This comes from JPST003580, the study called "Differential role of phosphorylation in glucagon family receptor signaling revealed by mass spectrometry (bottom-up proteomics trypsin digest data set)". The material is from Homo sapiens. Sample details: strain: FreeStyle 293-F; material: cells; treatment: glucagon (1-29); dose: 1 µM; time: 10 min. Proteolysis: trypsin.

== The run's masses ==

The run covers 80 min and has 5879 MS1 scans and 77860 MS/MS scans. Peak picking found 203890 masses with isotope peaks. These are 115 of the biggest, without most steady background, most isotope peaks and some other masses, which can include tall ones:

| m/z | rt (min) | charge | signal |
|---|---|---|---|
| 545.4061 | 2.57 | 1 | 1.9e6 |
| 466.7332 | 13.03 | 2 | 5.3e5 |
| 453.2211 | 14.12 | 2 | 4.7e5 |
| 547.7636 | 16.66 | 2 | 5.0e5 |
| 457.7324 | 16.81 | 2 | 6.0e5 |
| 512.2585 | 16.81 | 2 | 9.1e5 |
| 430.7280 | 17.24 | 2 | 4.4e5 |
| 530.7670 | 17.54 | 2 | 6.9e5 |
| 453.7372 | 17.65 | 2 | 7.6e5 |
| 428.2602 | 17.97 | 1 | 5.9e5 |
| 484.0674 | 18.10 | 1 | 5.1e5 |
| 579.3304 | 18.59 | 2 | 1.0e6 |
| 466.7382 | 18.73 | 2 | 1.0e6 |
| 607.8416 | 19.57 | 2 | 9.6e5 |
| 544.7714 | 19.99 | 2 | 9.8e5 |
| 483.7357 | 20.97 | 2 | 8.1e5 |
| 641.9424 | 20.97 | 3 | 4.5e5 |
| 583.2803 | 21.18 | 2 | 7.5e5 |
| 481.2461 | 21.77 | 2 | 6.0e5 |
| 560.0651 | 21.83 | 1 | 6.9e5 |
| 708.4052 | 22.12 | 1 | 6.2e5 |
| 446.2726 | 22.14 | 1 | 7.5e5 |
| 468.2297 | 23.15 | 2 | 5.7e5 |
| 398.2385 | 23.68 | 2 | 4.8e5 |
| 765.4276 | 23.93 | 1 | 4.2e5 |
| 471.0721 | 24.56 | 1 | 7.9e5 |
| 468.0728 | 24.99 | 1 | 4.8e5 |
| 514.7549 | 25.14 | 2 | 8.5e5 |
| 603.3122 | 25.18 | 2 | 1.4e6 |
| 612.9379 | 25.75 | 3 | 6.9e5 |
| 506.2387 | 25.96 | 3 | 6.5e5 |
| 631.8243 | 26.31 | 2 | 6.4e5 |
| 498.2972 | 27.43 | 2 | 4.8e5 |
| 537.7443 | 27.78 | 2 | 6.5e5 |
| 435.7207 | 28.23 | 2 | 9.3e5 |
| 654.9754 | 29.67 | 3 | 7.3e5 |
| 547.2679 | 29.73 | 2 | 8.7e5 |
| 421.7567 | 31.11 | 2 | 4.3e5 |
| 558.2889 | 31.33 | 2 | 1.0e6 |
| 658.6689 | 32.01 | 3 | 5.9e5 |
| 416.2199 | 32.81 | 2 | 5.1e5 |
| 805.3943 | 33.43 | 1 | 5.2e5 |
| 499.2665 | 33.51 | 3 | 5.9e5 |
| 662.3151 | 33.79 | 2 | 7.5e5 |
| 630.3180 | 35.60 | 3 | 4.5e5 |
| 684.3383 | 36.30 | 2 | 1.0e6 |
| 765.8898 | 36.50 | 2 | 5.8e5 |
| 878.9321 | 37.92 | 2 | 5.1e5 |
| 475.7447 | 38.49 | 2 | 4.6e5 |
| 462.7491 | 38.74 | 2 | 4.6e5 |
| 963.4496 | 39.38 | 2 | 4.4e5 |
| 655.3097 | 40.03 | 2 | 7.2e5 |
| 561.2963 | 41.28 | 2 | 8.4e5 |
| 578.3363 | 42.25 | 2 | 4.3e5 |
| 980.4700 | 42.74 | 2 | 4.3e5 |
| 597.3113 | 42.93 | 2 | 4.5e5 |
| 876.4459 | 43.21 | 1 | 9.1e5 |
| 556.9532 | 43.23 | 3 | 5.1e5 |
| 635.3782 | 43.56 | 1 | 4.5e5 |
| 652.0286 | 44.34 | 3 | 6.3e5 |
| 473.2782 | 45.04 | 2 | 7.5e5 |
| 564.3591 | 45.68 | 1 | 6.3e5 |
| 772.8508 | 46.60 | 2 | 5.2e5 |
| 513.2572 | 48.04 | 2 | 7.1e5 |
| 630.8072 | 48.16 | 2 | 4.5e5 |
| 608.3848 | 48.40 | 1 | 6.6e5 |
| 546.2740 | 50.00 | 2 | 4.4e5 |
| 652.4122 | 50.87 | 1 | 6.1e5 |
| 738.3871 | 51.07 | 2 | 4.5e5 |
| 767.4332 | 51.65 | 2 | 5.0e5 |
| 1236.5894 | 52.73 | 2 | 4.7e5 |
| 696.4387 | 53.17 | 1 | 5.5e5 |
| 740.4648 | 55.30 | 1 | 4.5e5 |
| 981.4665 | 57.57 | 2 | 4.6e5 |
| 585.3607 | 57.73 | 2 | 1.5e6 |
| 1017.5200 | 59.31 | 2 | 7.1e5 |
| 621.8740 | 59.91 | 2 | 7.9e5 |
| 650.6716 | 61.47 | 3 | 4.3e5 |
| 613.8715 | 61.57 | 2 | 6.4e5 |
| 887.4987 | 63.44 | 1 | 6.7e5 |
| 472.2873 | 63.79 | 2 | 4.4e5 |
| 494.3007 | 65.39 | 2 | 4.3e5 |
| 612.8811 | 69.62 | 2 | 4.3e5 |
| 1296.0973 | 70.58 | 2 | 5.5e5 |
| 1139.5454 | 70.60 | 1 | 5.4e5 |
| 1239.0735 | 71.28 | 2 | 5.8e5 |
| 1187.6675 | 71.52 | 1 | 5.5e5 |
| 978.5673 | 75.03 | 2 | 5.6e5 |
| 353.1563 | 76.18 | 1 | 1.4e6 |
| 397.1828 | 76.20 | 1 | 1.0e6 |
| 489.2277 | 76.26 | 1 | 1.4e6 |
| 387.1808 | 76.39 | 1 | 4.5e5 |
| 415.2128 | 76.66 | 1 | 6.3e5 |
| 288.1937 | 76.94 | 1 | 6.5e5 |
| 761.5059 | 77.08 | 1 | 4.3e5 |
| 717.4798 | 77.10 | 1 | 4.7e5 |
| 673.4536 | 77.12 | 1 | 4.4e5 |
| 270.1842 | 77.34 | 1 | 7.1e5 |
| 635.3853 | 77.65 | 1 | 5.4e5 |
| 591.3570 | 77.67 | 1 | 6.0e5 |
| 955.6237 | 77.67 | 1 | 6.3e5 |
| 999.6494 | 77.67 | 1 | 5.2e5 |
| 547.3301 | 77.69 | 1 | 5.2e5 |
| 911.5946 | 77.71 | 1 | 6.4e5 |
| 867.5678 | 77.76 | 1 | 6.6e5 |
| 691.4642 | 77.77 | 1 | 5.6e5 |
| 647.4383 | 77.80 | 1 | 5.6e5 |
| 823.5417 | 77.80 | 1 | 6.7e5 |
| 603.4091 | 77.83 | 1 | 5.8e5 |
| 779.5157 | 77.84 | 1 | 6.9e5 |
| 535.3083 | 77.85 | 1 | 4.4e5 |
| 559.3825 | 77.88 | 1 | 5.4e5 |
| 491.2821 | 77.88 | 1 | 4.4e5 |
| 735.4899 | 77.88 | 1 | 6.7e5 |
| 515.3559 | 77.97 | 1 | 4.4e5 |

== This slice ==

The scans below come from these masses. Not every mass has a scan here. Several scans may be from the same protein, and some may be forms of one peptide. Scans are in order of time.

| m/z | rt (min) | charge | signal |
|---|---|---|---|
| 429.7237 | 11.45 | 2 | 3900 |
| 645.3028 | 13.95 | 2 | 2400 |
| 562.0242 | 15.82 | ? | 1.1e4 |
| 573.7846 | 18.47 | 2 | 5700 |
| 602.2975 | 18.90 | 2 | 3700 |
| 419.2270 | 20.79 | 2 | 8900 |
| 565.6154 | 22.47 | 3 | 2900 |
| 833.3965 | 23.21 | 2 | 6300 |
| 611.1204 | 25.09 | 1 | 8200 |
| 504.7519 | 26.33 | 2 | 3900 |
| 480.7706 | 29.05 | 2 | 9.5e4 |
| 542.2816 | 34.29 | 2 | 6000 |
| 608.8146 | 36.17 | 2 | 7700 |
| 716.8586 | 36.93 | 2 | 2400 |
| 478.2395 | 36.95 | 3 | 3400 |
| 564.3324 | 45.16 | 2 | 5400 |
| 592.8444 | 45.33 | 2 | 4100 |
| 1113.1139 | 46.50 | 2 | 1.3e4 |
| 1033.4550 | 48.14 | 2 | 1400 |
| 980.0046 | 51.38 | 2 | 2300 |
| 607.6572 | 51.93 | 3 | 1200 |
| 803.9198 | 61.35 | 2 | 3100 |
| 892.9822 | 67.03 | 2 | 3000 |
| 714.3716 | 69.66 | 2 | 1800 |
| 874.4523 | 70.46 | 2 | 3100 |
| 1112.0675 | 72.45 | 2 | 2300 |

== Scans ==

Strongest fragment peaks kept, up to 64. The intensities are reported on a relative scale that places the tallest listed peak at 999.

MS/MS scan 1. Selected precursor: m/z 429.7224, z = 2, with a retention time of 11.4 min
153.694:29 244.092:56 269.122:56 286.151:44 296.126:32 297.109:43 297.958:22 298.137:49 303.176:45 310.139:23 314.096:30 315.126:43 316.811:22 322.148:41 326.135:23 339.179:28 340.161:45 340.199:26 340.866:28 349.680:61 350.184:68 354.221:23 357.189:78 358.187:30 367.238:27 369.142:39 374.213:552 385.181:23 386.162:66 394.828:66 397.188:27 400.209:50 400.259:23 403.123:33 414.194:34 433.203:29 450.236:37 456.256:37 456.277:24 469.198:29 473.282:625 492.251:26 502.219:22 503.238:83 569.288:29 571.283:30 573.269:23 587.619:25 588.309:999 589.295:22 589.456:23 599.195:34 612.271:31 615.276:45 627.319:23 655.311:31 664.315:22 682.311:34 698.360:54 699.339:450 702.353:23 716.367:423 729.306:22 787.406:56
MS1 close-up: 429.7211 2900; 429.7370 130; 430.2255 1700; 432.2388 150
Annotated peaks:
244.092	internal QD
286.151	y_2-NH3
303.176	y_2
315.126	internal AQD
349.680	y_6-H2O^2+
357.189	y_3-NH3
369.142	b_4-NH3
374.213	y_3
386.162	b_4
414.194	internal AQDV
456.256	y_4-NH3
473.282	y_4
571.283	y_5-NH3
588.309	y_5
698.360	y_6-H2O
699.339	y_6-NH3
716.367	y_6
787.406	y_7
Candidates: {"AAQDVAQR": "99%"}

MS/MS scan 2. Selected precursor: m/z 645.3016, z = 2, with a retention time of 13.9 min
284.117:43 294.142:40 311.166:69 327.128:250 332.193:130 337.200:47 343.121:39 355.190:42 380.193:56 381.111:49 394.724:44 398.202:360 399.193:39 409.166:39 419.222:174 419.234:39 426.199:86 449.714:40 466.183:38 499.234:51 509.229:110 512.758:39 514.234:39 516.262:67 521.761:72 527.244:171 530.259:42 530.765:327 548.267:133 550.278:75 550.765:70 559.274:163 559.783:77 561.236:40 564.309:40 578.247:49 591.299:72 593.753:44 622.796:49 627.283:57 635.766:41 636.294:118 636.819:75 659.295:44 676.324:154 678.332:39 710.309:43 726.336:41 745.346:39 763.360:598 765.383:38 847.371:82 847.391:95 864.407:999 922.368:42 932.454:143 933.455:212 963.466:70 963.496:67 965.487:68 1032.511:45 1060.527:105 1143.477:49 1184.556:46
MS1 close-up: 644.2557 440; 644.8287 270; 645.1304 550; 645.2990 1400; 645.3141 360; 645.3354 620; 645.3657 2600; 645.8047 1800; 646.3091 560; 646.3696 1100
Annotated peaks:
327.128	b_4
332.193	y_3
398.202	a_5
419.222	y_4
426.199	b_5
509.229	b_6-H2O
521.761	y_10-H2O^2+
527.244	b_6
530.259	y_5-H2O
530.765	y_10^2+
548.267	y_5
550.278	y_11-H2O^2+
550.765	y_11-NH3^2+
559.274	y_11^2+
636.294	precursor-H2O^2+
659.295	y_6-NH3
676.324	y_6
745.346	y_7-H2O
763.360	y_7
847.371	y_8-NH3
864.407	y_8
963.466	y_9
1060.527	y_10
1143.477	b_12
Candidates: {"DGGPVTSQESGQK": "99%"}

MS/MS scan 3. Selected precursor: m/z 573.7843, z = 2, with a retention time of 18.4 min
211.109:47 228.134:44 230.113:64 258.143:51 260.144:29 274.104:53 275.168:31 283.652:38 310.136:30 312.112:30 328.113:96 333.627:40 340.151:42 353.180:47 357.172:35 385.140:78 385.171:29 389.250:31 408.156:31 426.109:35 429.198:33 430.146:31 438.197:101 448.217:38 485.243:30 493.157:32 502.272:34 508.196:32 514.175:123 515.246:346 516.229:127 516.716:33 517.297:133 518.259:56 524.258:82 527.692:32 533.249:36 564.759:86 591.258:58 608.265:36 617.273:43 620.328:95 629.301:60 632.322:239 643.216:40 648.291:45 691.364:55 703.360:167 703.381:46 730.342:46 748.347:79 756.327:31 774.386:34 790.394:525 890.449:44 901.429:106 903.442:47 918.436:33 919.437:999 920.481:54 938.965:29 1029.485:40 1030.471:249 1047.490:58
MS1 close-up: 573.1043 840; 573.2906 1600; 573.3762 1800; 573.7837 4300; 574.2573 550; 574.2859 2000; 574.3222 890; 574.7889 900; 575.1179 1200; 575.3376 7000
Annotated peaks:
211.109	b_2-NH3
228.134	b_2
258.143	y_2-NH3
274.104	internal SAD
275.168	y_2
340.151	b_3-NH3
357.172	b_3
429.198	internal ADEL
515.246	b_5
517.297	y_4
524.258	y_9^2+
632.322	y_5
703.360	y_6
790.394	y_7
901.429	y_8-H2O
919.437	y_8
1029.485	y_9-H2O
1030.471	y_9-NH3
1047.490	y_9
Candidates: {"VQESADELQK": "99%"}

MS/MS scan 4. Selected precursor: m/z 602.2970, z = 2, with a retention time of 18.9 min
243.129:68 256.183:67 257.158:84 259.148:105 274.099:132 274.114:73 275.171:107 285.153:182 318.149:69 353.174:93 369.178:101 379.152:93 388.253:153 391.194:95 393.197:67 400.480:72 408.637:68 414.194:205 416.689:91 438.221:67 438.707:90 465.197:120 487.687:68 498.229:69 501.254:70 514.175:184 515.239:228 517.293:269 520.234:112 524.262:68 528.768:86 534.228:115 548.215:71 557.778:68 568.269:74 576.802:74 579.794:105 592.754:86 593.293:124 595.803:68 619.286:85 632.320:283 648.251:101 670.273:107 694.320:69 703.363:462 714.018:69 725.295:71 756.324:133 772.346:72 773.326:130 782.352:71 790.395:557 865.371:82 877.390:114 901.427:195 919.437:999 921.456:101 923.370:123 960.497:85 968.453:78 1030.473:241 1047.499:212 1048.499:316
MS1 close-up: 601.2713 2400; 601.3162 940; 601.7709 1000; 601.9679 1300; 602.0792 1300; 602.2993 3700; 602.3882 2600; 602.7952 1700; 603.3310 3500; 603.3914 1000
Relative to scan 3, this peptide measures about 57.03 Da heavier. Recurring here: that scan's y_2, y_4, y_5, y_6, y_7, y_8 and y_9. Moved by the same mass: that scan's b_2 to 285.153, b_3 to 414.194.
Annotated peaks:
257.158	a_2
275.171	y_2
285.153	b_2
388.253	y_3
414.194	b_3
515.239	y_9-H2O^2+
517.293	y_4
593.293	precursor-H2O^2+
632.320	y_5
670.273	b_6-NH3
703.363	y_6
790.395	y_7
901.427	y_8-H2O
919.437	y_8
1030.473	y_9-NH3
1047.499	y_9
Candidates: {"[Carbamidomethyl]-VQESADELQK": "90%"}

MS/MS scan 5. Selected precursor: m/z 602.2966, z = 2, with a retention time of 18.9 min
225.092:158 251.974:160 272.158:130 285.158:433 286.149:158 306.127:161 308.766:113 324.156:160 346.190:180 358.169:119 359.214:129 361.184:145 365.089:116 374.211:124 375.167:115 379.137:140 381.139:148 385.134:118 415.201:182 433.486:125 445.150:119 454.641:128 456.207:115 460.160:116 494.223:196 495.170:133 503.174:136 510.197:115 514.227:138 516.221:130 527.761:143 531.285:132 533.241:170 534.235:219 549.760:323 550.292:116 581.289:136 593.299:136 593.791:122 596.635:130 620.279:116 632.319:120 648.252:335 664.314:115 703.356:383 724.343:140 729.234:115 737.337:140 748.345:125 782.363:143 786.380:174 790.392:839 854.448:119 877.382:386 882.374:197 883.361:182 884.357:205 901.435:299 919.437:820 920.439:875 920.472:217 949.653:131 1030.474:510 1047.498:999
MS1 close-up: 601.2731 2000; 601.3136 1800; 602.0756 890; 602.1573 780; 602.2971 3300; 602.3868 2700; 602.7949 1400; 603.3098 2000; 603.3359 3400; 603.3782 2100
The same precursor as scan 4 and at about the same time. The peaks in common include scan 4's b_2, y_5, y_6, y_7, y_8 and y_9.
Annotated peaks:
285.158	b_2
593.299	precursor-H2O^2+
593.791	precursor-NH3^2+
632.319	y_5
703.356	y_6
790.392	y_7
901.435	y_8-H2O
919.437	y_8
920.439	y_8 isotope
1030.474	y_9-NH3
1047.498	y_9
Candidates: {"[Carbamidomethyl]-VQESADELQK": "80%"}

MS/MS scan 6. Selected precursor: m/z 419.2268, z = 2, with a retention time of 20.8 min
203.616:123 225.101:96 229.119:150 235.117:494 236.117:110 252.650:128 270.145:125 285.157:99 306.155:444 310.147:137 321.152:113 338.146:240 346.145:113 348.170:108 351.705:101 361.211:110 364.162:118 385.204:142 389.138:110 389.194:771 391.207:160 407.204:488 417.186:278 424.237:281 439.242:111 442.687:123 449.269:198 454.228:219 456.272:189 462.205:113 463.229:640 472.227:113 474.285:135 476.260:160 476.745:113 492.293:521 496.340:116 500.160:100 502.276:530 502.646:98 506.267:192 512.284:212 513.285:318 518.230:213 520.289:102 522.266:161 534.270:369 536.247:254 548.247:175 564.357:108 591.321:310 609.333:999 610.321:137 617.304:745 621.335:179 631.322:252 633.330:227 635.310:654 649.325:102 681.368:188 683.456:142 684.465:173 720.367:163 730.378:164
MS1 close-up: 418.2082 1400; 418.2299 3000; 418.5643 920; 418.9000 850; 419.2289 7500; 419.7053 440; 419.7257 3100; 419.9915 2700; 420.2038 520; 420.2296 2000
Annotated peaks:
229.119	b_2
306.155	internal PHA
364.162	internal EPH
407.204	internal PHAT
463.229	b_4
512.284	y_5
520.289	internal PHATI
534.270	b_5
591.321	y_6-H2O
609.333	y_6
617.304	b_6-H2O
635.310	b_6
720.367	y_7-H2O
730.378	b_7-H2O
Candidates: {"VEPHATIA": "98%"}

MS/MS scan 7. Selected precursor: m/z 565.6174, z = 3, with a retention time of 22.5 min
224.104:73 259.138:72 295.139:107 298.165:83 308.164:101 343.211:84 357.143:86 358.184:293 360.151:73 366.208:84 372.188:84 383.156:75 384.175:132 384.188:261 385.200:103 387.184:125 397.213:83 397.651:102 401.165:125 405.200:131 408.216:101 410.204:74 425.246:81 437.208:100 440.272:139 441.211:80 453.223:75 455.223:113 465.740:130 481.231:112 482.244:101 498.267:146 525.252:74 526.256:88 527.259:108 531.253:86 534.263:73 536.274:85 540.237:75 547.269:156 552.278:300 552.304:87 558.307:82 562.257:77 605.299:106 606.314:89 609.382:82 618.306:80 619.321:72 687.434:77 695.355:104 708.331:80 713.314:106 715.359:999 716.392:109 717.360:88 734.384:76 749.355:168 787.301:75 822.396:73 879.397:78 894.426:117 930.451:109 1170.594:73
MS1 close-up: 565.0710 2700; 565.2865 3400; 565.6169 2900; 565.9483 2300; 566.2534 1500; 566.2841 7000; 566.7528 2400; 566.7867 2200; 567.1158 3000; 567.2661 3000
Annotated peaks:
358.184	y_7^2+
384.188	b_5
387.184	y_3-H2O
401.165	internal AAEE
405.200	y_3
437.208	b_6-H2O
455.223	b_6
498.267	a_7
526.256	b_7
547.269	y_5
605.299	b_8-H2O
618.306	y_6
715.359	y_7
822.396	b_11
930.451	y_10
Candidates: {"AAPGSAAPAAGSAPAAAEEK": "90%"}

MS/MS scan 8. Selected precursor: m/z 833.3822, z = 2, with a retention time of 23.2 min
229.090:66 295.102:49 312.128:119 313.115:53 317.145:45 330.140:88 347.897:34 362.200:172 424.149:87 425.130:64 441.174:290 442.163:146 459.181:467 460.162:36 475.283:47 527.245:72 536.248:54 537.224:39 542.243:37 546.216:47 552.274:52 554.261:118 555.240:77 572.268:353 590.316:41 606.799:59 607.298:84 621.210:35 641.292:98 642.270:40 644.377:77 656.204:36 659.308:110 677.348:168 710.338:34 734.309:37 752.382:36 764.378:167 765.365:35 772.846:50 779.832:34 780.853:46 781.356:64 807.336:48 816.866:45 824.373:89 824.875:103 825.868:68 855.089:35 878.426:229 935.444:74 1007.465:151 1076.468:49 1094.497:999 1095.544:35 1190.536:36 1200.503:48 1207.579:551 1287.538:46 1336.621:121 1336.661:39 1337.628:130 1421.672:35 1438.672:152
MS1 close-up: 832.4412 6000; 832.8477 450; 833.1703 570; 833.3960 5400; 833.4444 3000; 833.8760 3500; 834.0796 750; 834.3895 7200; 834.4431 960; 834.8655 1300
Annotated peaks:
229.090	b_2
312.128	b_3-H2O
313.115	b_3-NH3
330.140	b_3
362.200	y_3
441.174	b_4-H2O
442.163	b_4-NH3
459.181	b_4
475.283	y_4
554.261	b_5-H2O
555.240	b_5-NH3
572.268	b_5
590.316	y_5
641.292	b_6-H2O
642.270	b_6-NH3
659.308	b_6
677.348	y_6
710.338	y_13-H2O^2+
764.378	y_7
824.373	precursor-H2O^2+
824.875	precursor-NH3^2+
878.426	y_8
1007.465	y_9
1094.497	y_10
1190.536	y_11-NH3
1207.579	y_11
1287.538	b_12-NH3
1336.621	y_12
1337.628	y_12 isotope
Candidates: {"NNTEISENSSDLSQK": "99%"}

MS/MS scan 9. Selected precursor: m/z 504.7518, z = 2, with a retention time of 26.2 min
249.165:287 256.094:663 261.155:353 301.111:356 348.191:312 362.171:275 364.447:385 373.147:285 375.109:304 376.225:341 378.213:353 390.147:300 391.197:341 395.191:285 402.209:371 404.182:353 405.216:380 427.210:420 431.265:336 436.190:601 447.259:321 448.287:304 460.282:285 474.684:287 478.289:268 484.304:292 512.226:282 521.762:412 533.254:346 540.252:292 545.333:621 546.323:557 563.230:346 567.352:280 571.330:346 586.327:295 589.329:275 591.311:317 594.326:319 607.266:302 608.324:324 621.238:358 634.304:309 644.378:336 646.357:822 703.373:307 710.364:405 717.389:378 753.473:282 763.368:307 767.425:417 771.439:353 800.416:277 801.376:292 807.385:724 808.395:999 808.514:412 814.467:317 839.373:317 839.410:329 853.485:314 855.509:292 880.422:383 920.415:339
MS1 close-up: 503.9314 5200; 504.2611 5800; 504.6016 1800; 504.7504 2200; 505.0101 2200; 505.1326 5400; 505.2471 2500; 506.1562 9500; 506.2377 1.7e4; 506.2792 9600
Annotated peaks:
301.111	b_3
545.333	y_5
Candidates: {"[Carbamidomethyl]-ADGYVLEGK": "25%"}

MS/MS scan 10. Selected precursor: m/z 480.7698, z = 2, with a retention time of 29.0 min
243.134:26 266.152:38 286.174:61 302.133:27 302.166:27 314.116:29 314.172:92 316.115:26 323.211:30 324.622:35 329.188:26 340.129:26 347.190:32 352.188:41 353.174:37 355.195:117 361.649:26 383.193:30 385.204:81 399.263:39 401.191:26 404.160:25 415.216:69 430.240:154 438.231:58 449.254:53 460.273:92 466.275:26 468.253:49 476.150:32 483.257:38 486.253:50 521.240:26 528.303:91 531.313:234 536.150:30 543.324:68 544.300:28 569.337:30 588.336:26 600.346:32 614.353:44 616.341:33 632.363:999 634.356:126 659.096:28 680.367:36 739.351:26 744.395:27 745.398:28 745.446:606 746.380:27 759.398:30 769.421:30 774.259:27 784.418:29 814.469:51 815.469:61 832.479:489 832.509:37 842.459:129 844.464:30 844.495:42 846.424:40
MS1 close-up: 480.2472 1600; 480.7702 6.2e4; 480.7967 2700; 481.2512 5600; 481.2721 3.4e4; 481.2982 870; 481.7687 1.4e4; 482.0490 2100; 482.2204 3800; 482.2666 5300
Annotated peaks: none
Candidates: no confident match

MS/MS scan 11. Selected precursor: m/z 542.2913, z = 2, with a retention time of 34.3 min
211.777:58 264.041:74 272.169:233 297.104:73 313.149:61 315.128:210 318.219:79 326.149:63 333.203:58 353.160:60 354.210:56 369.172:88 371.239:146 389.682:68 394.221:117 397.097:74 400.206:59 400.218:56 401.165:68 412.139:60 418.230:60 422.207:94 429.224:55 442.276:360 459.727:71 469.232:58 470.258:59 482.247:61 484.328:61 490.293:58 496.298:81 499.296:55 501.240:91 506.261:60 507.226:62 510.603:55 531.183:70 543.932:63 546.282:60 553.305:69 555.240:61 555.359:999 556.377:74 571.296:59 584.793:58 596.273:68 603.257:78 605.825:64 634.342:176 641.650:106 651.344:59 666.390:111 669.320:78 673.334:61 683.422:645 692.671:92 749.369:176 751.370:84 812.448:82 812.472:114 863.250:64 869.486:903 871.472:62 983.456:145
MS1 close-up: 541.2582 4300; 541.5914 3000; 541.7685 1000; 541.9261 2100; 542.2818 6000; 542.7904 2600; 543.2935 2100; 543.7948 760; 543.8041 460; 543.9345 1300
Annotated peaks:
272.169	y_2
315.128	internal GEQ
354.210	y_3-NH3
371.239	y_3
401.165	b_4
442.276	y_4
555.359	y_5
666.390	y_6-NH3
683.422	y_6
812.472	y_7
869.486	y_8
Candidates: {"DVGEQIAVPR": "99%"}

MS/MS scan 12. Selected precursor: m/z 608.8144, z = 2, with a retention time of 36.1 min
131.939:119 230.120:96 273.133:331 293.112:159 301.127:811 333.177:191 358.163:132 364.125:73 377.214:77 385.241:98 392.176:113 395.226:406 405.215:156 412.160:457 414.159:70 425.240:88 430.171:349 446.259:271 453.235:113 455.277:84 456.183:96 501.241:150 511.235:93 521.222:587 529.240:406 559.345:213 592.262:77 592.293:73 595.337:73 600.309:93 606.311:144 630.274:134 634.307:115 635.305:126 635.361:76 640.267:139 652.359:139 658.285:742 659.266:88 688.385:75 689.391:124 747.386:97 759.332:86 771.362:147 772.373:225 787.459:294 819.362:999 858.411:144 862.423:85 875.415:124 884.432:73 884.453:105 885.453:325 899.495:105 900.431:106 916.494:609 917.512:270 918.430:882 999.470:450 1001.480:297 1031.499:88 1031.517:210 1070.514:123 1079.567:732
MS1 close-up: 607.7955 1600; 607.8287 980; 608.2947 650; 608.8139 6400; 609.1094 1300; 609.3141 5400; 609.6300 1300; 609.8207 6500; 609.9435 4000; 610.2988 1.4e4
Annotated peaks:
273.133	a_2
293.112	internal YE
301.127	b_2
333.177	y_3
358.163	internal EVE
412.160	b_3-H2O
430.171	b_3
446.259	y_4
501.241	a_4
511.235	b_4-H2O
521.222	internal YEVE
529.240	b_4
559.345	y_5
600.309	precursor-NH3^2+
640.267	b_5-H2O
658.285	b_5
688.385	y_6
771.362	b_6
787.459	y_7
884.453	b_7
916.494	y_8
999.470	b_8
1070.514	b_9
1079.567	y_9
Candidates: {"HYEVEILDAK": "99%"}

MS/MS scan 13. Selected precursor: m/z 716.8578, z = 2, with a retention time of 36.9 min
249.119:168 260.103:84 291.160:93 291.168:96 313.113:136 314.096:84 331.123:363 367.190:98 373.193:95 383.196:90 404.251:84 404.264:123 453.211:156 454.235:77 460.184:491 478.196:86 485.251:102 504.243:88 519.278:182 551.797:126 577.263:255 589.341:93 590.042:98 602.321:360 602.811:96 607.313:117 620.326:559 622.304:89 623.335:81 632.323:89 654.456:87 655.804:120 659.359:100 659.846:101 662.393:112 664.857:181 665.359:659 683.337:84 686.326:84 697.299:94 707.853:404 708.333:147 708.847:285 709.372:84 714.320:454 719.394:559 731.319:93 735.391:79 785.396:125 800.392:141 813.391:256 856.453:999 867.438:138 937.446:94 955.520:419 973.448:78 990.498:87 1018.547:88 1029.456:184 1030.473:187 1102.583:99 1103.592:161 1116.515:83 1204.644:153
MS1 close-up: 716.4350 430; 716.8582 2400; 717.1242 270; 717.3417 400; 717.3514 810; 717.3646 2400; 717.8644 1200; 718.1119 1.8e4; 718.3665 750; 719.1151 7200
Annotated peaks:
291.168	y_3
313.113	b_3-H2O
314.096	b_3-NH3
331.123	b_3
404.251	y_4
453.211	internal HVTD
460.184	b_4-H2O
478.196	b_4
485.251	internal TFVH
519.278	y_5
551.797	y_10^2+
577.263	b_5
602.321	y_11^2+
620.326	y_6
686.326	a_6
697.299	b_6-NH3
707.853	precursor-H2O^2+
714.320	b_6
719.394	y_7
785.396	a_7
813.391	b_7
856.453	y_8
955.520	y_9
1029.456	b_9
1102.583	y_10
Candidates: {"NDTFVHVTDLSGK": "99%"}

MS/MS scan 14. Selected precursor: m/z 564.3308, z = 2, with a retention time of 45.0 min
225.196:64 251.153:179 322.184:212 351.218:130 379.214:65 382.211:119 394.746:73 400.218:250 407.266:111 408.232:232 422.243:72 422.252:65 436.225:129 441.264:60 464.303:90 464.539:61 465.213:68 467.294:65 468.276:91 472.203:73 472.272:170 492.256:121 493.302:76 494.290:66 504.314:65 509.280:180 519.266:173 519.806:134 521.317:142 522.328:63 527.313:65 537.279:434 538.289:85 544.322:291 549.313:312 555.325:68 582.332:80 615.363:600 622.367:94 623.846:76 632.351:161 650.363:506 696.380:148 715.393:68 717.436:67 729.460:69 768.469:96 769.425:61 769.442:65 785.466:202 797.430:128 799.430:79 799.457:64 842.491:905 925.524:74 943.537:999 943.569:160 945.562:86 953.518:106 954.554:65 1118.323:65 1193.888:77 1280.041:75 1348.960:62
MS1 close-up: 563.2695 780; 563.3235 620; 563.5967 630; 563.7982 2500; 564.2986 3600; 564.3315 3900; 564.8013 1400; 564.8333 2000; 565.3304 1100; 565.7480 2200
Annotated peaks:
382.211	b_5-H2O
400.218	b_5
407.266	y_3
472.272	y_9^2+
519.806	y_10-H2O^2+
544.322	y_4
555.325	precursor-H2O^2+
615.363	y_5
785.466	y_7
842.491	y_8
925.524	y_9-H2O
943.537	y_9
Candidates: {"ALTGGIAHLFK": "99%"}

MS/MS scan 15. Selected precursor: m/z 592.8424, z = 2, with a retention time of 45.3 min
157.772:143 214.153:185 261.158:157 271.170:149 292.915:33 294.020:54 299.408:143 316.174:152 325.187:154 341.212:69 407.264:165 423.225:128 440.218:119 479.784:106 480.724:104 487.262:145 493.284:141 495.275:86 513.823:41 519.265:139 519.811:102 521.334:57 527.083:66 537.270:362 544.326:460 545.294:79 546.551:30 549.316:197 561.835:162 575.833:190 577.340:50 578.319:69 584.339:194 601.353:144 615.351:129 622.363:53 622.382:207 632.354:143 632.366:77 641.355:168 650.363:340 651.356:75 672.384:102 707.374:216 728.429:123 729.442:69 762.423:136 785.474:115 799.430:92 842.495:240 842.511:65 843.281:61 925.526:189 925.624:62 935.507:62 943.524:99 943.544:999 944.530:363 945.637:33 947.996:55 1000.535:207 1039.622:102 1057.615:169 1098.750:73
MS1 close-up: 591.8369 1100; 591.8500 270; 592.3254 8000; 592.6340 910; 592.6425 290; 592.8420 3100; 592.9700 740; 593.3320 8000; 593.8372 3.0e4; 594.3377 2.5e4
Annotated peaks: none
Candidates: not identified

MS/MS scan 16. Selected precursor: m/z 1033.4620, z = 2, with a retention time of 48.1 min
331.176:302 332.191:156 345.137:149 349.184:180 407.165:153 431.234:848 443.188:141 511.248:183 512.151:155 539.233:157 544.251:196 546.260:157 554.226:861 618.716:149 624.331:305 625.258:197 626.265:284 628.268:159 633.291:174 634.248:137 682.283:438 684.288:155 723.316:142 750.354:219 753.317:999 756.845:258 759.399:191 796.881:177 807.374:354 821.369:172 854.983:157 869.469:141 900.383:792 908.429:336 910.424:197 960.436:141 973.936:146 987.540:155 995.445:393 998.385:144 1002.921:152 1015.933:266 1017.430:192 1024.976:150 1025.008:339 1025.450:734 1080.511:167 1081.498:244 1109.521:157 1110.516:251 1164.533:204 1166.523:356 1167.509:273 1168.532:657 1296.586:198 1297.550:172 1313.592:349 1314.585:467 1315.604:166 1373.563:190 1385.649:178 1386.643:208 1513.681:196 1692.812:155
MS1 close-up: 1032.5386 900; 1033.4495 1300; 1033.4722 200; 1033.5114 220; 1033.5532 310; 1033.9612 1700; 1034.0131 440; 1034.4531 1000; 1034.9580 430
Annotated peaks:
431.234	y_4
546.260	y_5
554.226	b_4
682.283	b_5
750.354	y_7
753.317	b_6
756.845	y_15^2+
807.374	y_8
900.383	b_7
908.429	y_9
995.445	y_10
1166.523	y_12
1296.586	y_13-NH3
1313.592	y_13
1314.585	y_13 isotope
1373.563	b_13
Candidates: {"FDYQQAFGNSTGGFDGQAR": "99%"}

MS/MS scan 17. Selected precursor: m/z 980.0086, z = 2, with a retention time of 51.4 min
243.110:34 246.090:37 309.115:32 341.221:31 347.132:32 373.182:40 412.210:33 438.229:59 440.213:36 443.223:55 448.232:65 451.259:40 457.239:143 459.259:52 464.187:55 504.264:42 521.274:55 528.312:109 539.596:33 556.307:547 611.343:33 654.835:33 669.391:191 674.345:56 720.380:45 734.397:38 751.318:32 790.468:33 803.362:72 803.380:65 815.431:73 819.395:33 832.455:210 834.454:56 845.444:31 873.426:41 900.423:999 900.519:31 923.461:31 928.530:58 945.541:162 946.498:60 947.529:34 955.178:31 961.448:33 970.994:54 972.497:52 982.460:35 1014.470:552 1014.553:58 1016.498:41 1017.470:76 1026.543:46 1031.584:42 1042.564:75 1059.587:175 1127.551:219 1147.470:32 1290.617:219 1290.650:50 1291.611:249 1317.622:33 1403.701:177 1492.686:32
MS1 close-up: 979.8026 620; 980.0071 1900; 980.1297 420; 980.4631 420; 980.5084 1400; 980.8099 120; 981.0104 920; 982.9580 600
Annotated peaks:
243.110	internal NQ
341.221	internal QVI
440.213	b_4-NH3
443.223	internal TNQV
457.239	b_4
464.187	y_3
528.312	a_5
556.307	b_5
669.391	b_6
803.380	y_6
815.431	b_7-NH3
832.455	b_7
900.423	y_7
923.461	y_15^2+
945.541	b_8
970.994	precursor-H2O^2+
1014.470	y_8
1031.584	a_9
1042.564	b_9-NH3
1059.587	b_9
1127.551	y_9
1290.617	y_10
1291.611	y_10 isotope
1403.701	y_11
Candidates: {"ITNQVIYLNPPIEEC[Carbamidomethyl]R": "99%"}

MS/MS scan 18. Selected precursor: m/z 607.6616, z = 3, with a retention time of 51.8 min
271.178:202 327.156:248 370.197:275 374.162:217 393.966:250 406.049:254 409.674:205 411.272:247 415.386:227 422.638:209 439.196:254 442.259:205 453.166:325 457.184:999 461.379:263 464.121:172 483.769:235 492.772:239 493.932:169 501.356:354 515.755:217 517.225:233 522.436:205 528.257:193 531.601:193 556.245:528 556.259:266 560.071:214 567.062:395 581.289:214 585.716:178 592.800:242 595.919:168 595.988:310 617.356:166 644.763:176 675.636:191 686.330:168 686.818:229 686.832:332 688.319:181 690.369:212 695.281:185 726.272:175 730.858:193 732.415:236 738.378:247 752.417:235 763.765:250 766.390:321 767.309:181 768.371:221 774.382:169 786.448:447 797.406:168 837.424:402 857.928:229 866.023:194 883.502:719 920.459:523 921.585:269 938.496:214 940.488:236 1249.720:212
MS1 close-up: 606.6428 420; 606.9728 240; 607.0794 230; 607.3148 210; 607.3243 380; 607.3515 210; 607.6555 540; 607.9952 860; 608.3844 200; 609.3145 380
Annotated peaks:
271.178	y_2-NH3
327.156	b_5^2+
442.259	y_8^2+
457.184	b_3
483.769	y_9-H2O^2+
766.390	b_6
786.448	y_7
837.424	b_7
883.502	y_8
920.459	b_8-H2O
Candidates: {"[Carbamidomethyl]-FDHVPLATPNGDVLIR": "25%", "FDH[Carbamidomethyl]VPLATPNGDVLIR": "10%"}

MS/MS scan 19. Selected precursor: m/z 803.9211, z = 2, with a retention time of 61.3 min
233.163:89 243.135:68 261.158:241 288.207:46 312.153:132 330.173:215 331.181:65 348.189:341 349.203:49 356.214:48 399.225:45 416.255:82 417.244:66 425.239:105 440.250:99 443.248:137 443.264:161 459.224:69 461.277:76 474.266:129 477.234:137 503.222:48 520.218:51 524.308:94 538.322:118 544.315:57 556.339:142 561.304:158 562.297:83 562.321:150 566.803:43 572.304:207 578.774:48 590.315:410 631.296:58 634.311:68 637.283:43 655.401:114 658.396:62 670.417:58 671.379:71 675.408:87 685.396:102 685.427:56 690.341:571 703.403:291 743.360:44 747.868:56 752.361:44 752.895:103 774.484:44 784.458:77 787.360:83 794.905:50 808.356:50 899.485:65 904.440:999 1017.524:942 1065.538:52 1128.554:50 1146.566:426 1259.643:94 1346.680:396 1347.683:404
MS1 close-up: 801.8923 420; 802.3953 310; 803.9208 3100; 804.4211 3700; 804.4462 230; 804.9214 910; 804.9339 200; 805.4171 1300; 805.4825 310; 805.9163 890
Annotated peaks:
233.163	a_2
243.135	internal LE
261.158	b_2
288.207	y_2
348.189	b_3
417.244	y_3
443.248	internal SLEL
443.264	b_4-H2O
461.277	b_4
474.266	y_4
477.234	internal FSLE
561.304	y_5
562.321	a_5
572.304	b_5-H2O
590.315	b_5
675.408	a_6
685.396	b_6-H2O
690.341	y_6
703.403	b_6
784.458	b_7-H2O
787.360	y_7-H2O
794.905	precursor-H2O^2+
899.485	b_8-H2O
904.440	y_8
1017.524	y_9
1128.554	y_10-H2O
1146.566	y_10
1259.643	y_11
1346.680	y_12
1347.683	y_12 isotope
Candidates: {"LFSLELVDESGEIR": "99%"}

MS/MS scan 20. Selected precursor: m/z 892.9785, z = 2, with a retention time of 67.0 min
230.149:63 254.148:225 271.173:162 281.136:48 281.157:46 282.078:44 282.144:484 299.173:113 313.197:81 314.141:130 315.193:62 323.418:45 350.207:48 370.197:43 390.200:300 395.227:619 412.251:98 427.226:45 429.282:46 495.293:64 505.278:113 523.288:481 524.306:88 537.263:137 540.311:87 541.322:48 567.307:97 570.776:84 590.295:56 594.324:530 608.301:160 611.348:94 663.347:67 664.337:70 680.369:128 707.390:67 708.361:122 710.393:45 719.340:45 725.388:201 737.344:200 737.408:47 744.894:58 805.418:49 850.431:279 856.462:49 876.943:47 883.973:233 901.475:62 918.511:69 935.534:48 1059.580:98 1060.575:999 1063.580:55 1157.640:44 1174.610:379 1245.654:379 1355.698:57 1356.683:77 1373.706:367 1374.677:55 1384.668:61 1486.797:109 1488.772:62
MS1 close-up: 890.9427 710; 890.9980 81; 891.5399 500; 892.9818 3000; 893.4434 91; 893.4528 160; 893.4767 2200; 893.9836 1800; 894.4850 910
Annotated peaks:
271.173	a_3
281.157	b_3-H2O
282.144	b_3-NH3
299.173	b_3
395.227	b_4-NH3
412.251	b_4
523.288	b_5-NH3
540.311	b_5
737.408	b_7-NH3
883.973	precursor-H2O^2+
1245.654	y_11
1355.698	y_12-H2O
1356.683	y_12-NH3
1373.706	y_12
1486.797	y_13
Candidates: {"NALLQLTDSQIAD[Carbamidomethyl]VAR": "15%", "NALLQLTD[Carbamidomethyl]SQIADVAR": "15%"}

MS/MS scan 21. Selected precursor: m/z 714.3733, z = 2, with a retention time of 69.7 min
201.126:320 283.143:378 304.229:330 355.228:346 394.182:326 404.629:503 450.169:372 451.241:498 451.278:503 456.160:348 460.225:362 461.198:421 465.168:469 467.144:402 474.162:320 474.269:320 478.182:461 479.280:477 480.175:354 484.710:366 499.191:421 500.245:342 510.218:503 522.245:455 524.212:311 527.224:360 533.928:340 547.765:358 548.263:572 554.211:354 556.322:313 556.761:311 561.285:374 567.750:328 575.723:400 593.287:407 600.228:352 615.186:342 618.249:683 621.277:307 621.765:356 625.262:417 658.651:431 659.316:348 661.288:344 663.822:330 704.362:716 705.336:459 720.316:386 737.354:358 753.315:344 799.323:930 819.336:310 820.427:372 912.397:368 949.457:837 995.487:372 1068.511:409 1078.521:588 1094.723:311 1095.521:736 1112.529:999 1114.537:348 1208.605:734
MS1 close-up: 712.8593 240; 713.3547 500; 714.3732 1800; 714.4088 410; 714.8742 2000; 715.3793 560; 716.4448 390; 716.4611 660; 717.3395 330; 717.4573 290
Annotated peaks:
201.126	b_2
479.280	y_4
704.362	b_6
949.457	b_9
1095.521	b_10-NH3
1112.529	b_10
1114.537	y_10
1208.605	b_11-NH3
Candidates: {"SLIFDQSGTYLAL": "60%"}

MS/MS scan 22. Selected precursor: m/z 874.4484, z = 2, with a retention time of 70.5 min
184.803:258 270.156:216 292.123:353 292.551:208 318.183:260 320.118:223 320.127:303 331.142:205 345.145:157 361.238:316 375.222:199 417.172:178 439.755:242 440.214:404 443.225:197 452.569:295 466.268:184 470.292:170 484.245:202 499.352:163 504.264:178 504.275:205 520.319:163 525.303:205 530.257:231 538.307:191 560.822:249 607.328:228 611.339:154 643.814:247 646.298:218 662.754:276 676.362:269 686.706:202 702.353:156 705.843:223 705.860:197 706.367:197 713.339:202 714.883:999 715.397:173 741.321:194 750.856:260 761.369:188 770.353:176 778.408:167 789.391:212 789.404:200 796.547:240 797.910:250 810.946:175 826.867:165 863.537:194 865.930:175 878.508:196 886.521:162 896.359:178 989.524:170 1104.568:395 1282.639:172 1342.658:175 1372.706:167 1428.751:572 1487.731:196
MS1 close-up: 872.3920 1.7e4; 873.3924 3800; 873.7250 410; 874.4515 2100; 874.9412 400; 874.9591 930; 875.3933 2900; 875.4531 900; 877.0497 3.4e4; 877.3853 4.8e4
Annotated peaks:
292.123	a_2
320.127	b_2
375.222	y_3
417.172	b_3
440.214	internal PLND
504.264	y_4
530.257	b_4
676.362	y_6
706.367	y_13-NH3^2+
714.883	y_13^2+
741.321	b_6-H2O
865.930	precursor-NH3^2+
1104.568	y_10
1428.751	y_13
Candidates: {"[Carbamidomethyl]-DFPLNDLLSATELDK": "45%"}

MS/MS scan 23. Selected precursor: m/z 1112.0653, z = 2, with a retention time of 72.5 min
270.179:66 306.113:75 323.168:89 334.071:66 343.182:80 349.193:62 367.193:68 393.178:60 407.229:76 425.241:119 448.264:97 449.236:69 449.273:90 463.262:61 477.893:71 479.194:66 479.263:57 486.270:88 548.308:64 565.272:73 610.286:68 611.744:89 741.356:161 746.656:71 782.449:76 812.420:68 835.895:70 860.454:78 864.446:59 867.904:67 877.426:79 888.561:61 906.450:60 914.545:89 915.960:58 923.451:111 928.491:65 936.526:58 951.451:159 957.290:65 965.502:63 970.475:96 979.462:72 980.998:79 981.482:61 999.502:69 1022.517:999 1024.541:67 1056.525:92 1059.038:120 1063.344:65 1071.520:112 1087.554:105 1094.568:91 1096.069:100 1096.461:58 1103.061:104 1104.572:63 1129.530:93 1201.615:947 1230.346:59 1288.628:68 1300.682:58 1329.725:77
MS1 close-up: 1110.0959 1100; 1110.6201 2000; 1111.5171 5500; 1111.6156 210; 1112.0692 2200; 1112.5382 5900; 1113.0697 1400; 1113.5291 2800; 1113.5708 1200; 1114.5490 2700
Annotated peaks:
479.263	internal PPLGN
548.308	b_5
923.451	b_8
1022.517	b_9
1103.061	precursor-H2O^2+
1104.572	y_10
1201.615	y_11
1300.682	y_12
1329.725	b_12
Candidates: {"YLAVTPDYVPPLGNFDVETL": "75%"}

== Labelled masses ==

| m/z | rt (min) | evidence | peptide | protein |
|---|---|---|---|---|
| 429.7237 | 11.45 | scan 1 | AAQDVAQR | RPS14 |
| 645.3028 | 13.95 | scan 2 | DGGPVTSQESGQK | FANCD2 |
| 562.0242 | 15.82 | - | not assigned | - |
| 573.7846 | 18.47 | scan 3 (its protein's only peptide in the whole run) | VQESADELQK | ARF5 (rests on one peptide) |
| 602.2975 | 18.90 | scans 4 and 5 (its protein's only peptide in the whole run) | [Carbamidomethyl]-VQESADELQK | ARF5 (rests on one peptide) |
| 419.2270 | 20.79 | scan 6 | VEPHATIA | TECR |
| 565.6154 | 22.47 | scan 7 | AAPGSAAPAAGSAPAAAEEK | RPLP2 |
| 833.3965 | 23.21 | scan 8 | NNTEISENSSDLSQK | RAI14 |
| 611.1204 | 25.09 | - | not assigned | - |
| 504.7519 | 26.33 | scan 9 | [Carbamidomethyl]-ADGYVLEGK (only a guess) | RPS8, if the peptide is right |
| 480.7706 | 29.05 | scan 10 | not assigned | - |
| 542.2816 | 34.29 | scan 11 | DVGEQIAVPR | DYNC1I2 |
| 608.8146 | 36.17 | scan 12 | HYEVEILDAK | TECR |
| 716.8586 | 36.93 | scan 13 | NDTFVHVTDLSGK | RPS14 |
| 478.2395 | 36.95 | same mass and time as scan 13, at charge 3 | NDTFVHVTDLSGK | RPS14 |
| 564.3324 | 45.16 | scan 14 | ALTGGIAHLFK | DLD |
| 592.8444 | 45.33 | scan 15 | not assigned | - |
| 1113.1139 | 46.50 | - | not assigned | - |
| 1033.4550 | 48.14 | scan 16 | FDYQQAFGNSTGGFDGQAR | RBM14 |
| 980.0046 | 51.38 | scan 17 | ITNQVIYLNPPIEEC[Carbamidomethyl]R | DYNC1H1 |
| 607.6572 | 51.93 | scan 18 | [Carbamidomethyl]-FDHVPLATPNGDVLIR (only a guess) | ABCD3, if the peptide is right |
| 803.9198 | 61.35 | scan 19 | LFSLELVDESGEIR | RPA1 |
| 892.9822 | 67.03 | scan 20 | NALLQLTDSQIAD[Carbamidomethyl]VAR (only a guess) | SNRNP200, if the peptide is right |
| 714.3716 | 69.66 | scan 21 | SLIFDQSGTYLAL (uncertain) | PRPF19, if the peptide is right |
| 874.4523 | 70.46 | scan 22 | [Carbamidomethyl]-DFPLNDLLSATELDK (only a guess) | DYNC1H1, if the peptide is right |
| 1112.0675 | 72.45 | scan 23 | YLAVTPDYVPPLGNFDVETL (uncertain) | FANCD2, if the peptide is right |

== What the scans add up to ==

- Scans 1 and 13: 2 peptides of Small ribosomal subunit protein uS11 (RPS14, P62263). These scans cover residues 38-50 and 77-84 of its 151 residues.
- Scans 6 and 12: 2 peptides of Very-long-chain enoyl-CoA reductase (TECR, Q9NZ01). These scans cover residues 3-12 and 23-30 of its 308 residues.